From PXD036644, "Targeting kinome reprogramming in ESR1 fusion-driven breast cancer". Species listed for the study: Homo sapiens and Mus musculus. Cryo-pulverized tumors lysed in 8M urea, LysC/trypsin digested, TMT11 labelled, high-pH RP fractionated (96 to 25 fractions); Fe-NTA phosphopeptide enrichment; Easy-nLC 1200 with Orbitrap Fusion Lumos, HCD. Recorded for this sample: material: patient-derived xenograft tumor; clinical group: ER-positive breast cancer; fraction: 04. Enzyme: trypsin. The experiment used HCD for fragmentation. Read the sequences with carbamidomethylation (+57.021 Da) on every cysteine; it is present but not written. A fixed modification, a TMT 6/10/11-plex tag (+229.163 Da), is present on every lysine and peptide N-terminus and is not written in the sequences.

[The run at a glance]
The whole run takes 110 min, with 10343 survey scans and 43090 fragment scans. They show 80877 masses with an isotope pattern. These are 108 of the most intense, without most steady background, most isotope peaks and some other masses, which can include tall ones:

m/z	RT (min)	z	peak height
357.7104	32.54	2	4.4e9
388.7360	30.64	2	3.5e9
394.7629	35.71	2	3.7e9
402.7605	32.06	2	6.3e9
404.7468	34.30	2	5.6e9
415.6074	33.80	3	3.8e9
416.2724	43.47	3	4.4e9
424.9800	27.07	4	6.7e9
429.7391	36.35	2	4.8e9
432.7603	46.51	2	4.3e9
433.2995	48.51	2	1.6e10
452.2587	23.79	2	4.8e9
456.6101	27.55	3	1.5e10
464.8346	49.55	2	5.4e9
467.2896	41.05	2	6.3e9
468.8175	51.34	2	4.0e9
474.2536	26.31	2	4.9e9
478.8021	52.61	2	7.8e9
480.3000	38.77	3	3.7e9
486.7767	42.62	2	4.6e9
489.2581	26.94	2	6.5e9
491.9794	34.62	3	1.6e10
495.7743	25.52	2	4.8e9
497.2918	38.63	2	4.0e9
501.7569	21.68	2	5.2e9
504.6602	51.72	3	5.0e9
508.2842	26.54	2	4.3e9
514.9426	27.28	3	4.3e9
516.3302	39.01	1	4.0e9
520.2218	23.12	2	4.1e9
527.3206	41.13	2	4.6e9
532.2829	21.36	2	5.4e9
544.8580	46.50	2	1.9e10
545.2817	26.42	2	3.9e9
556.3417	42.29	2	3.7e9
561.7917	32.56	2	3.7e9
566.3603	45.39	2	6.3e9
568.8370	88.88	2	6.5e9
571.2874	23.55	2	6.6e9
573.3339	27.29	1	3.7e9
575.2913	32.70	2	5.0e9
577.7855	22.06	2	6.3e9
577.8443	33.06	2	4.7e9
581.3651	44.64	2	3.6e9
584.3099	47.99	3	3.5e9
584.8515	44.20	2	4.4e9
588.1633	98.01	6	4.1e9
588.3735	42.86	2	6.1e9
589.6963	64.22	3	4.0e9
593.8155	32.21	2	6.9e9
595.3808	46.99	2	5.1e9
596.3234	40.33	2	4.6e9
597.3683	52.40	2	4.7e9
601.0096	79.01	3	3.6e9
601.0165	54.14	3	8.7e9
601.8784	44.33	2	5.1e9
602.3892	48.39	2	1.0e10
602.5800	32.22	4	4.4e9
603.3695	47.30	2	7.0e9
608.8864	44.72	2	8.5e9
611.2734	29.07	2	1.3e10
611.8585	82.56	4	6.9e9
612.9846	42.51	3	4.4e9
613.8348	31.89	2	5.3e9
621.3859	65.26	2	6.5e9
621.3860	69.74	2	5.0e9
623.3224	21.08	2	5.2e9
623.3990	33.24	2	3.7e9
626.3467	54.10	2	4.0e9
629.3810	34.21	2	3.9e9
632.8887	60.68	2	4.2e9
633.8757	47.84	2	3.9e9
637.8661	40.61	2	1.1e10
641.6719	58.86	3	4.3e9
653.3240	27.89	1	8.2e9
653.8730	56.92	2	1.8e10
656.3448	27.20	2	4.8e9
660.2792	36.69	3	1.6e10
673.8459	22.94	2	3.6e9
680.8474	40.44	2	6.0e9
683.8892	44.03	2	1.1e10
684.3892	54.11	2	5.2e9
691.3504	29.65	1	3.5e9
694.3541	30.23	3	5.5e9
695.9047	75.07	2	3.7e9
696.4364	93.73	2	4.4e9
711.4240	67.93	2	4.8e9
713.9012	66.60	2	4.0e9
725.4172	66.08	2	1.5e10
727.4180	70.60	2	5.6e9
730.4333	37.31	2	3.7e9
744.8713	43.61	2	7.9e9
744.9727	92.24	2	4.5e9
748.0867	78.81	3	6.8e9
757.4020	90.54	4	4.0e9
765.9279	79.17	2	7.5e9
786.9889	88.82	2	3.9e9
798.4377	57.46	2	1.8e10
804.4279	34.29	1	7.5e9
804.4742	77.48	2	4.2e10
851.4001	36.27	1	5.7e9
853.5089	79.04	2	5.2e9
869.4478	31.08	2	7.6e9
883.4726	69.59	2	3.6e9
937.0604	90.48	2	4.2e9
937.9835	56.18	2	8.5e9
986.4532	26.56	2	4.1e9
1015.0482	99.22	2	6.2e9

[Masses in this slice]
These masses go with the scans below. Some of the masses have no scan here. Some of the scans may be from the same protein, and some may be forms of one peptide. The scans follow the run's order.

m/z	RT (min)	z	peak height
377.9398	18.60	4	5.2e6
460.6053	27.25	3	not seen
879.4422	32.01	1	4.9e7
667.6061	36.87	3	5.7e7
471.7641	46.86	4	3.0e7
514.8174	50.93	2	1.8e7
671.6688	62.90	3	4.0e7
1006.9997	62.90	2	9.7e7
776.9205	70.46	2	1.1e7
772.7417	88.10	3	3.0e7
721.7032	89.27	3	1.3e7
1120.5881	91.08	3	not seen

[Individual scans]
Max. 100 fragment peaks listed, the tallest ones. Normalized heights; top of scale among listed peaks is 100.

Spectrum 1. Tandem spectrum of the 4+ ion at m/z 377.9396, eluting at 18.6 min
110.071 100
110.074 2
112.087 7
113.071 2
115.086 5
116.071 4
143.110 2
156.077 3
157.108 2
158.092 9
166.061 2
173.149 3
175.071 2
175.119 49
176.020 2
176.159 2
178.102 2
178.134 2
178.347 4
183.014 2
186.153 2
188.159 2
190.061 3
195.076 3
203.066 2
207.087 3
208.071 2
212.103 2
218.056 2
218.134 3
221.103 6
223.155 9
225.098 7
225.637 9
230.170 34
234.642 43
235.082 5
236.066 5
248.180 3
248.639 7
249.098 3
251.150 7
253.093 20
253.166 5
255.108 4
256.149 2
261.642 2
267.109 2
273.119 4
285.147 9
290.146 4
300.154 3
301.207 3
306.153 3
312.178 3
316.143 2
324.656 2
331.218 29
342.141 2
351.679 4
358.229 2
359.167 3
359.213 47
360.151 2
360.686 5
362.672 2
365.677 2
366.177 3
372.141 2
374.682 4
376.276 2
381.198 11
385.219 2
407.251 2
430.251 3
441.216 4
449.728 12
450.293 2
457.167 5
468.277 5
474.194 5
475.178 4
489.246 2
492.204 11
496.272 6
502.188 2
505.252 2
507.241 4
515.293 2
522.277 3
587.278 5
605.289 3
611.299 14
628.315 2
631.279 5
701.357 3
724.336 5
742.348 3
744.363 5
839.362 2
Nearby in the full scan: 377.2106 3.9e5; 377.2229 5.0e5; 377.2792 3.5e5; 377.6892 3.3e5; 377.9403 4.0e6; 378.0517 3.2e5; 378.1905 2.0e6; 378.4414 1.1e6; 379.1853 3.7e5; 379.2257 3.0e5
Sequence: EHDHLRN[+0.9840]SDR
Probability: 98%
Ions assigned: 110.071 -> imm H, 112.087 -> imm R-NH3, 157.108 -> y1-H2O, 158.092 -> y1-NH3, 175.071 -> int N[+0.9840]S-CO, 175.119 -> y1, 203.066 -> int N[+0.9840]S, 223.155 -> int HL-CO, 225.098 -> int HD-CO, 230.170 -> intact tag, 248.639 -> b2++, 251.150 -> int HL, 253.093 -> int HD, 273.119 -> y2-NH3, 290.146 -> y2, 300.154 -> y7+++, 306.153 -> b3++, 316.143 -> y5-NH3++, 324.656 -> y5++, 331.218 -> a1, 359.167 -> y3-H2O, 359.213 -> b1, 360.151 -> y3-NH3, 365.677 -> b4-H2O++, 366.177 -> int DHL, 374.682 -> b4++, 381.198 -> y6++, 385.219 -> int LRN[+0.9840], 407.251 -> int HLR, 441.216 -> y7-NH3++, 449.728 -> y7++, 468.277 -> a2, 474.194 -> y4-H2O, 475.178 -> y4-NH3, 492.204 -> y4, 496.272 -> b2, 507.241 -> y8++, 522.277 -> int DHLR, 611.299 -> b3, 631.279 -> y5-NH3, 744.363 -> y6-NH3

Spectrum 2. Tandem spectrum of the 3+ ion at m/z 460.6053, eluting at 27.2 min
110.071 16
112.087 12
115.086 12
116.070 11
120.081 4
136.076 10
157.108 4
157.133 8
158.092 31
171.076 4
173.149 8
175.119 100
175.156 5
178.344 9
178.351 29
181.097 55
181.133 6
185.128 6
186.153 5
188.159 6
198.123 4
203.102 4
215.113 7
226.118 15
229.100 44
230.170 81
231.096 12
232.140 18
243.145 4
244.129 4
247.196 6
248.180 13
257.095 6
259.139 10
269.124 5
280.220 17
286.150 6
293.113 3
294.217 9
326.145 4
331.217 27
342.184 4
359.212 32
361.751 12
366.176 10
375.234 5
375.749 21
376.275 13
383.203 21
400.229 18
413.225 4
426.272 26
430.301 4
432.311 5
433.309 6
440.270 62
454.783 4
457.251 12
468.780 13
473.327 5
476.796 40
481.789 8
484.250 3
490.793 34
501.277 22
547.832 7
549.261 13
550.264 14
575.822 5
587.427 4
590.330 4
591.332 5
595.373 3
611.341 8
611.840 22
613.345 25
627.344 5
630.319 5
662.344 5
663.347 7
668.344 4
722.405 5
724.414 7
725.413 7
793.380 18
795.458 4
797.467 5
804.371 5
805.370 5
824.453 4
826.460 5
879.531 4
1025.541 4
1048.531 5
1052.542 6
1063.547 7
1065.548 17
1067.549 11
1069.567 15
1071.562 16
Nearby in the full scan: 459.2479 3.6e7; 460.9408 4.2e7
Sequence: KYETPQR
Probability: 98%
Ions assigned: 112.087 -> imm R-NH3, 136.076 -> imm Y, 157.108 -> y1-H2O, 158.092 -> y1-NH3, 175.119 -> y1, 230.170 -> intact tag, 286.150 -> y2-NH3, 294.217 -> b1++, 375.749 -> b2++, 383.203 -> y3-NH3, 400.229 -> y3, 440.270 -> b3++, 481.789 -> b4-H2O++, 484.250 -> y4-NH3, 490.793 -> b4++, 501.277 -> y4, 587.427 -> b1, 630.319 -> y5, 793.380 -> y6, 879.531 -> b3

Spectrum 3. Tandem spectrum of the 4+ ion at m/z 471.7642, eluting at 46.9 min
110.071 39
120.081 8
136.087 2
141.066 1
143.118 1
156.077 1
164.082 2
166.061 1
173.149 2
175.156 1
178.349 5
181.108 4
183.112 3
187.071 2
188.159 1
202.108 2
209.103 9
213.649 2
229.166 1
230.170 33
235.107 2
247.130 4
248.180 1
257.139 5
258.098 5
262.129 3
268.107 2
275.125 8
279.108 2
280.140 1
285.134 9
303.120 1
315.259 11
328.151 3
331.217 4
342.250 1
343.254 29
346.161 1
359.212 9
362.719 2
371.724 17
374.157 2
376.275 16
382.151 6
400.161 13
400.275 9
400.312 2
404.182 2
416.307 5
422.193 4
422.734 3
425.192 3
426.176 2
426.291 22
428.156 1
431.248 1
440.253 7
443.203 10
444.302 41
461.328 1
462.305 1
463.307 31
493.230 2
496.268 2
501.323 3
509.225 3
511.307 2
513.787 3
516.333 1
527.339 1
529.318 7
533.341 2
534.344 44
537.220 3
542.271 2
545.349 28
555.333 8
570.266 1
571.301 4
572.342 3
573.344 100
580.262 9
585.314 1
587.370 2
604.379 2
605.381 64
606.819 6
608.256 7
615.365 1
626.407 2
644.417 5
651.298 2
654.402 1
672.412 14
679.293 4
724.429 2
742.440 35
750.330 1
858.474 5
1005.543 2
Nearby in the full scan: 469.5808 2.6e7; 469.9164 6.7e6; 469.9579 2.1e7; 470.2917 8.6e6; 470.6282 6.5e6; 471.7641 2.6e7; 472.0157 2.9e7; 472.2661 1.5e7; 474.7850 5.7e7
Sequence: LTEVADFHHAASK
Probability: 99%
Ions assigned: 110.071 -> imm H, 120.081 -> imm F, 181.108 -> int HA-CO, 187.071 -> int AD, 209.103 -> int HA, 230.170 -> intact tag, 247.130 -> int HH-CO, 257.139 -> int FH-CO, 275.125 -> int HH, 280.140 -> int HAA, 285.134 -> int FH, 315.259 -> a1, 343.254 -> b1, 346.161 -> int HHA, 362.719 -> y5-H2O++, 371.724 -> y5++, 376.275 -> y1, 400.161 -> int DFH, 416.307 -> a2, 422.193 -> int FHH, 426.291 -> b2-H2O, 431.248 -> y6-H2O++, 440.253 -> y6++, 444.302 -> b2, 463.307 -> y2, 493.230 -> int FHHA, 513.787 -> y7++, 516.333 -> y3-H2O, 534.344 -> y3, 537.220 -> int DFHH, 545.349 -> a3, 555.333 -> b3-H2O, 571.301 -> y8++, 573.344 -> b3, 587.370 -> y4-H2O, 605.381 -> y4, 606.819 -> y9++, 644.417 -> a4, 654.402 -> b4-H2O, 672.412 -> b4, 724.429 -> y5-H2O, 742.440 -> y5, 858.474 -> b6, 1005.543 -> b7

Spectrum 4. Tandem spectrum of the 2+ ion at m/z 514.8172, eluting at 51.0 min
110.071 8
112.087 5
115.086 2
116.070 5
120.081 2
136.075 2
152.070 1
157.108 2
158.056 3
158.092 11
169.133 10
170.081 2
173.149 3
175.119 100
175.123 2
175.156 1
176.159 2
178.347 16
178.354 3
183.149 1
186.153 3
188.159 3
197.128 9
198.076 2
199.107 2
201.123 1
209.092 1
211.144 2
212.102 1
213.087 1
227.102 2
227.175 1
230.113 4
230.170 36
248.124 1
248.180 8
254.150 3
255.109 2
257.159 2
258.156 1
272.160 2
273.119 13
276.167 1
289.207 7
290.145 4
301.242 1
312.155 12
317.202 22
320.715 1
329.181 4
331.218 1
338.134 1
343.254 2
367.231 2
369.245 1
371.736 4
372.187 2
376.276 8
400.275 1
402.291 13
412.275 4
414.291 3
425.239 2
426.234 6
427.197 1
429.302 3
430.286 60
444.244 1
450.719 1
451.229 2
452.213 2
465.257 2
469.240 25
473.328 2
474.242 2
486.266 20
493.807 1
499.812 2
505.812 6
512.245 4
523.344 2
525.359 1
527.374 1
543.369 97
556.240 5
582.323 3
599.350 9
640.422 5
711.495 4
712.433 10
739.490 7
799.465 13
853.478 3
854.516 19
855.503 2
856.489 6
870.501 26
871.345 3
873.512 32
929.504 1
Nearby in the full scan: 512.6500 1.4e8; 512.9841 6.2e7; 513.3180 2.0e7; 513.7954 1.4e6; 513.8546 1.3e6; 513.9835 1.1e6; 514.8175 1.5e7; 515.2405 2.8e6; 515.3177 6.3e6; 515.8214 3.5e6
Sequence: SLLPVDR
Probability: 99%
Ions assigned: 112.087 -> imm R-NH3, 157.108 -> y1-H2O, 158.092 -> y1-NH3, 169.133 -> int PV-CO, 175.119 -> y1, 183.149 -> int LP-CO, 197.128 -> int PV, 211.144 -> int LP, 227.175 -> int LL, 230.170 -> intact tag, 273.119 -> y2-NH3, 289.207 -> a1, 290.145 -> y2, 312.155 -> int PVD, 317.202 -> b1, 372.187 -> y3-NH3, 402.291 -> a2, 412.275 -> b2-H2O, 425.239 -> int LPVD, 430.286 -> b2, 469.240 -> y4-NH3, 486.266 -> y4, 505.812 -> precursor-H2O++, 525.359 -> b3-H2O, 543.369 -> b3, 582.323 -> y5-NH3, 599.350 -> y5, 640.422 -> b4, 711.495 -> a5, 712.433 -> y6, 739.490 -> b5, 854.516 -> b6

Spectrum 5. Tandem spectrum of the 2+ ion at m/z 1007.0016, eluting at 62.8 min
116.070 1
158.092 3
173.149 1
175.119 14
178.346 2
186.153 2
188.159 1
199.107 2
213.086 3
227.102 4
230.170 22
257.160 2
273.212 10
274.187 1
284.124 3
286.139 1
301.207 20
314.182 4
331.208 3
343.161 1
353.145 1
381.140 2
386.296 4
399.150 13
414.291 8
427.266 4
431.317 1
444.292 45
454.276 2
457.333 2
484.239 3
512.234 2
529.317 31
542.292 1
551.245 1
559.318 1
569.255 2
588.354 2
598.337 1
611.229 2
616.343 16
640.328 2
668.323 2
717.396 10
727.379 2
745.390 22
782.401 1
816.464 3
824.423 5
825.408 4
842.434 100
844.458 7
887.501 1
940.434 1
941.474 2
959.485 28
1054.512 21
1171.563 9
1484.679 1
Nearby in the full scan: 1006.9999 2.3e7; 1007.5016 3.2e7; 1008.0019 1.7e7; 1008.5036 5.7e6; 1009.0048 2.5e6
Sequence: ALDSEVDPDPEGDLGVR
Probability: 99%
Ions assigned: 158.092 -> y1-NH3, 175.119 -> y1, 199.107 -> int PE-CO, 213.086 -> int DP, 227.102 -> int PE, 230.170 -> intact tag, 257.160 -> y2-NH3, 273.212 -> a1, 274.187 -> y2, 284.124 -> int PEG, 286.139 -> int GDL, 301.207 -> b1, 314.182 -> y3-NH3, 331.208 -> y3, 343.161 -> int GDLG, 386.296 -> a2, 399.150 -> int DPEG, 414.291 -> b2, 427.266 -> y4-NH3, 444.292 -> y4, 512.234 -> int PEGDL, 529.317 -> b3, 542.292 -> y5-NH3, 559.318 -> y5, 569.255 -> int PEGDLG, 588.354 -> a4, 598.337 -> b4-H2O, 611.229 -> int PDPEGD, 616.343 -> b4, 717.396 -> a5, 727.379 -> b5-H2O, 745.390 -> b5, 816.464 -> a6, 824.423 -> y8-H2O, 825.408 -> y8-NH3, 842.434 -> y8, 844.458 -> b6, 940.434 -> y9-NH3, 941.474 -> b7-H2O, 959.485 -> b7, 1054.512 -> y10, 1171.563 -> b9, 1484.679 -> y14

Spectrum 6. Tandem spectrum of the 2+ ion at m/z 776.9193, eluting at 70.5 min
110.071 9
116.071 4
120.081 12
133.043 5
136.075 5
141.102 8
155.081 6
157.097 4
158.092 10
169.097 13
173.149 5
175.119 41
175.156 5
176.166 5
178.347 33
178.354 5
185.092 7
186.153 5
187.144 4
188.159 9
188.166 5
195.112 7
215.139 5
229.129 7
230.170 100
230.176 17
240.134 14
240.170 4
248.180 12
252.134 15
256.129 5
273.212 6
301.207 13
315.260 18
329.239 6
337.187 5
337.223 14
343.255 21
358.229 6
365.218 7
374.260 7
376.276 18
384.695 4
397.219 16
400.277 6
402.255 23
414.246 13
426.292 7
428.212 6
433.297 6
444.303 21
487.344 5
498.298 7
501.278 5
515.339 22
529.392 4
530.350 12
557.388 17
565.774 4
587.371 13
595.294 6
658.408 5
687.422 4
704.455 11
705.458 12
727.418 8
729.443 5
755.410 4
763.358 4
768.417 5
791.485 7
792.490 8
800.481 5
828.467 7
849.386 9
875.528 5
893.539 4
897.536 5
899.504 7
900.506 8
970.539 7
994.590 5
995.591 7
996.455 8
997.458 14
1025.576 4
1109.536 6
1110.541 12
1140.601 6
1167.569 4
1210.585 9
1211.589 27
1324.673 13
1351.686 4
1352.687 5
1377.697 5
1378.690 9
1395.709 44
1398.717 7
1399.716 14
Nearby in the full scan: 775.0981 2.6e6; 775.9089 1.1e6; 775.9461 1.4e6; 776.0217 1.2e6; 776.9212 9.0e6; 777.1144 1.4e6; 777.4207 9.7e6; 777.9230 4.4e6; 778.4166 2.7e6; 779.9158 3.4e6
Sequence: LTLFSTCSPAAR
Probability: 99%
Ions assigned: 120.081 -> imm F, 133.043 -> imm C(cam), 158.092 -> y1-NH3, 175.119 -> y1, 229.129 -> y2-NH3, 230.170 -> intact tag, 240.134 -> int PAA, 256.129 -> int SPA, 315.260 -> a1, 343.255 -> b1, 397.219 -> y4-NH3, 414.246 -> y4, 426.292 -> b2-H2O, 444.303 -> b2, 501.278 -> y5, 529.392 -> a3, 557.388 -> b3, 704.455 -> b4, 791.485 -> b5, 849.386 -> y8, 996.455 -> y9, 1109.536 -> y10, 1210.585 -> y11
Likely interfering peptide: ATLPDTAAPPGLPPAAAGPGK, charge 3, m/z 776.78; its peaks: 376.276 -> y1, 402.255 -> b2, 433.297 -> y2, 515.339 -> b3, 530.350 -> y3, 587.371 -> y4, 658.408 -> y5, 727.418 -> b5, 729.443 -> y6, 800.481 -> y7, 828.467 -> b6, 897.536 -> y8, 899.504 -> b7, 970.539 -> b8, 994.590 -> y9

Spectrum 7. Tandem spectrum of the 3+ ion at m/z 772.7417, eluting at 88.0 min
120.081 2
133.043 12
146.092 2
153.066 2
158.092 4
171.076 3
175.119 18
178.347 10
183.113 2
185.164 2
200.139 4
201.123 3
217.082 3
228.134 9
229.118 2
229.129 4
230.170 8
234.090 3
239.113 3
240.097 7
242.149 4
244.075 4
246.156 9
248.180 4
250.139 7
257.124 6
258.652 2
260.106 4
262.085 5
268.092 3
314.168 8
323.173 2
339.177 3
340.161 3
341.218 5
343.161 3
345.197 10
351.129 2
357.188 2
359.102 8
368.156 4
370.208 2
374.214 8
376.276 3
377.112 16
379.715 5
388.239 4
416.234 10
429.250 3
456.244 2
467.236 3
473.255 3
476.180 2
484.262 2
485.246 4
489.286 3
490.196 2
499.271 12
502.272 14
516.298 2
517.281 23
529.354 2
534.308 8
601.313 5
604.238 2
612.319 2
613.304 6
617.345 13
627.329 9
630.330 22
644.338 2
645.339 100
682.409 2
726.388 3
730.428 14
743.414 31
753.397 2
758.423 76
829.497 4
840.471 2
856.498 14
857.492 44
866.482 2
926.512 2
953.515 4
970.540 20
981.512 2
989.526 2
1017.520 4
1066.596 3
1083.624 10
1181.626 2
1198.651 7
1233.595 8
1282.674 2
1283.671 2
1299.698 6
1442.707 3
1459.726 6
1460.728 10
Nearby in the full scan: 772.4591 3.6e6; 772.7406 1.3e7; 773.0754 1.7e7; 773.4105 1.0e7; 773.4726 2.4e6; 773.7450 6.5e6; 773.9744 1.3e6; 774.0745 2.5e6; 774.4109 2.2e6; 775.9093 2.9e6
Sequence: DATQLVCTDLNLLQQQAR
Probability: 99%
Ions assigned: 133.043 -> imm C(cam), 158.092 -> y1-NH3, 175.119 -> y1, 200.139 -> int LN-CO, 201.123 -> int DL-CO, 217.082 -> int TD, 228.134 -> int LN, 229.118 -> int DL, 229.129 -> y2-NH3, 230.170 -> intact tag, 234.090 -> int CT-CO, 242.149 -> int QL, 244.075 -> int CT-H2O, 246.156 -> y2, 257.124 -> int QQ, 260.106 -> int VC, 262.085 -> int CT, 341.218 -> int QLV, 343.161 -> int DLN, 345.197 -> b1, 357.188 -> y3-NH3, 359.102 -> int CTD-H2O, 370.208 -> int LQQ, 374.214 -> y3, 377.112 -> int CTD, 388.239 -> a2, 416.234 -> b2, 456.244 -> int DLNL, 476.180 -> int VCTD, 484.262 -> y4-H2O, 485.246 -> y4-NH3, 489.286 -> a3, 490.196 -> int CTDL, 499.271 -> b3-H2O, 502.272 -> y4, 517.281 -> b3, 613.304 -> y5-NH3, 617.345 -> a4, 627.329 -> b4-H2O, 630.330 -> y5, 645.339 -> b4, 726.388 -> y6-NH3, 730.428 -> a5, 743.414 -> y6, 758.423 -> b5, 829.497 -> a6, 840.471 -> b6-NH3, 856.498 -> y7, 857.492 -> b6, 953.515 -> y8-NH3, 970.540 -> y8, 989.526 -> a7, 1017.520 -> b7, 1066.596 -> y9-NH3, 1083.624 -> y9, 1181.626 -> y10-NH3, 1198.651 -> y10, 1233.595 -> b9, 1282.674 -> y11-NH3, 1283.671 -> y11-NH3 iso1, 1299.698 -> y11, 1442.707 -> b11-H2O, 1459.726 -> y12, 1460.728 -> b11

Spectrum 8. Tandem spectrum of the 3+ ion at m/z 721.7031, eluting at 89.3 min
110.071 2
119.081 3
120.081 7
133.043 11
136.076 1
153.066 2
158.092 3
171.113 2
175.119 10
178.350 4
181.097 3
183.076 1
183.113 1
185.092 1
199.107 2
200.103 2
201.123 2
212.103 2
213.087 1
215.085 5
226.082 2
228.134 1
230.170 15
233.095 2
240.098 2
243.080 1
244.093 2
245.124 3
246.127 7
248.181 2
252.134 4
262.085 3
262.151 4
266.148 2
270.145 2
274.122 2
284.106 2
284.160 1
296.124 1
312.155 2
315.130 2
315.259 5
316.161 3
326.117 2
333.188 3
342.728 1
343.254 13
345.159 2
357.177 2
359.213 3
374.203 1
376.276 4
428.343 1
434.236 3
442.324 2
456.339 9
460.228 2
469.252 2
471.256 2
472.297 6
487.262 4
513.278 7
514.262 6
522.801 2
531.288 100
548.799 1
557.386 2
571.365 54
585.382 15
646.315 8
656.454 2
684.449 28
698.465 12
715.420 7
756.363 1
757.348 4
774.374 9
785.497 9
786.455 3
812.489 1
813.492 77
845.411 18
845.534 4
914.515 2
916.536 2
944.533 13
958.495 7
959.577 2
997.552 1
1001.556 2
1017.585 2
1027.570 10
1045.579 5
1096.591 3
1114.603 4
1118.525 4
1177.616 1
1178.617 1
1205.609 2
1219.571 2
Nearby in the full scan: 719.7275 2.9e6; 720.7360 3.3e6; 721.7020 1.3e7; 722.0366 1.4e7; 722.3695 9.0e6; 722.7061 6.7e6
Sequence: LIDLEMTCLAQDPTASR
Probability: 99%
Ions assigned: 133.043 -> imm C(cam), 158.092 -> y1-NH3, 171.113 -> int PT-CO, 175.119 -> y1, 181.097 -> int PT-H2O, 185.092 -> int DP-CO, 199.107 -> int PT, 200.103 -> int AQ, 213.087 -> int DP, 215.085 -> int MT-H2O, 230.170 -> intact tag, 233.095 -> int MT, 244.093 -> int QD, 245.124 -> y2-NH3, 246.127 -> int CL-CO, 252.134 -> int PTA-H2O, 262.085 -> int TC, 262.151 -> y2, 266.148 -> y5++, 270.145 -> int PTA, 274.122 -> int CL, 315.130 -> int AQD, 315.259 -> a1, 316.161 -> y3-NH3, 333.188 -> y3, 343.254 -> b1, 345.159 -> int CLA, 357.177 -> int PTAS, 428.343 -> a2, 434.236 -> y4, 456.339 -> b2, 513.278 -> y5-H2O, 514.262 -> y5-NH3, 531.288 -> y5, 571.365 -> b3, 646.315 -> y6, 656.454 -> a4, 684.449 -> b4, 756.363 -> y7-H2O, 757.348 -> y7-NH3, 774.374 -> y7, 785.497 -> a5, 813.492 -> b5, 845.411 -> y8, 916.536 -> a6, 944.533 -> b6, 958.495 -> y9, 1017.585 -> a7, 1027.570 -> b7-H2O, 1045.579 -> b7, 1118.525 -> y10, 1177.616 -> a8, 1178.617 -> a8 iso1, 1205.609 -> b8, 1219.571 -> y11

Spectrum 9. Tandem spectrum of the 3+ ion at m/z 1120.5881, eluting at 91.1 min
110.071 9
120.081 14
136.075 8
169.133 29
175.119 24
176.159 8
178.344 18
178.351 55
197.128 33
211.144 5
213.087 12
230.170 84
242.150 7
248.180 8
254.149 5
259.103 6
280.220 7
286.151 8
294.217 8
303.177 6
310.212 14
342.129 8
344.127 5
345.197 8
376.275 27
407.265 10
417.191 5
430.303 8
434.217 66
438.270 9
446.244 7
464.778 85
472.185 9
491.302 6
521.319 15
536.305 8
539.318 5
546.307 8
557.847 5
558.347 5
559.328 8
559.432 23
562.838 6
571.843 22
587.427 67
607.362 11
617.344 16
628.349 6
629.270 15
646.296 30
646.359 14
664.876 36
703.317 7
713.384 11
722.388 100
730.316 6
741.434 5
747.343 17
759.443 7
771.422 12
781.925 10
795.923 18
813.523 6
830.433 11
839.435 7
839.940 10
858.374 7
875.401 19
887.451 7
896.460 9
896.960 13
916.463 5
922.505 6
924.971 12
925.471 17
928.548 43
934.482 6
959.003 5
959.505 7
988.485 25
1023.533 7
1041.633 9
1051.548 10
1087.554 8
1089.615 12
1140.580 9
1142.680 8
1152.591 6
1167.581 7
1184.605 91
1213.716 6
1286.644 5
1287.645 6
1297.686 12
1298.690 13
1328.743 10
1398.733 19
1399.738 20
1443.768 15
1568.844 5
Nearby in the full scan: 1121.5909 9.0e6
Sequence: KPEDLTADDFSNGLTLPVIQTPDMQR
Probability: 99%
Ions assigned: 120.081 -> imm F, 169.133 -> int PV-CO, 175.119 -> y1, 197.128 -> int PV, 211.144 -> int LP, 213.087 -> int PD, 230.170 -> intact tag, 242.150 -> int IQ, 259.103 -> int SNG, 286.151 -> y2-NH3, 294.217 -> b1++, 303.177 -> y2, 310.212 -> int LPV, 342.129 -> int PED, 344.127 -> int PDM, 407.265 -> b3++, 417.191 -> y3-NH3, 434.217 -> y3, 438.270 -> int PVIQ, 464.778 -> b4++, 472.185 -> int PDMQ, 521.319 -> b5++, 539.318 -> int PVIQT, 559.432 -> a1, 562.838 -> b6-H2O++, 571.843 -> b6++, 587.427 -> b1, 607.362 -> b7++, 629.270 -> y5-NH3, 646.296 -> y5, 664.876 -> b8++, 713.384 -> b9-H2O++, 722.388 -> b9++, 730.316 -> y6-NH3, 747.343 -> y6, 795.923 -> b10++, 813.523 -> b3, 830.433 -> b11-H2O++, 839.435 -> b11++, 839.940 -> b11++ iso1, 858.374 -> y7-NH3, 875.401 -> y7, 887.451 -> b12-H2O++, 896.460 -> b12++, 896.960 -> b12++ iso1, 916.463 -> b13-NH3++, 924.971 -> b13++, 925.471 -> b13++ iso1, 928.548 -> b4, 959.003 -> y17++, 959.505 -> y17++ iso1, 988.485 -> y8, 1041.633 -> b5, 1087.554 -> y9, 1142.680 -> b6, 1167.581 -> y10-NH3, 1184.605 -> y10, 1213.716 -> b7, 1297.686 -> y11, 1298.690 -> b20-NH3++, 1328.743 -> b8, 1398.733 -> y12, 1399.738 -> y12 iso1, 1443.768 -> b9, 1568.844 -> y14

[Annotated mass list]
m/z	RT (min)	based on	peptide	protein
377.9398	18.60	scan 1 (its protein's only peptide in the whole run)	EHDHLRN[+0.9840]SDR	GOSR1 (rests on one peptide)
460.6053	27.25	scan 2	KYETPQR	EPG5
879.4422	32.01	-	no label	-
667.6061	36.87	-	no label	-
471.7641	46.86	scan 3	LTEVADFHHAASK	EPG5
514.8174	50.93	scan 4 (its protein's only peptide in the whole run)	SLLPVDR	AP4E1 (rests on one peptide)
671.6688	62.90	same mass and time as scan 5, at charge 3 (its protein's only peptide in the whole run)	ALDSEVDPDPEGDLGVR	SIGIRR (rests on one peptide)
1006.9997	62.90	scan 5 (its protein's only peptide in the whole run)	ALDSEVDPDPEGDLGVR	SIGIRR (rests on one peptide)
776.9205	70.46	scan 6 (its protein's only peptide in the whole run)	LTLFSTCSPAAR	TMC4 (rests on one peptide)
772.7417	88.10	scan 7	DATQLVCTDLNLLQQQAR	EPG5
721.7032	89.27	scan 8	LIDLEMTCLAQDPTASR	EPG5
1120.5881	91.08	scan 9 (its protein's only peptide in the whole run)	KPEDLTADDFSNGLTLPVIQTPDMQR	DYNC2H1 (rests on one peptide)

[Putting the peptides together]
- Scans 2, 3, 7 and 8: 4 peptides of Ectopic P granules protein 5 homolog (EPG5, Q9HCE0, Homo sapiens). These scans cover residues 25-31, 1356-1368, 1532-1549 and 1938-1954 of its 2579 residues.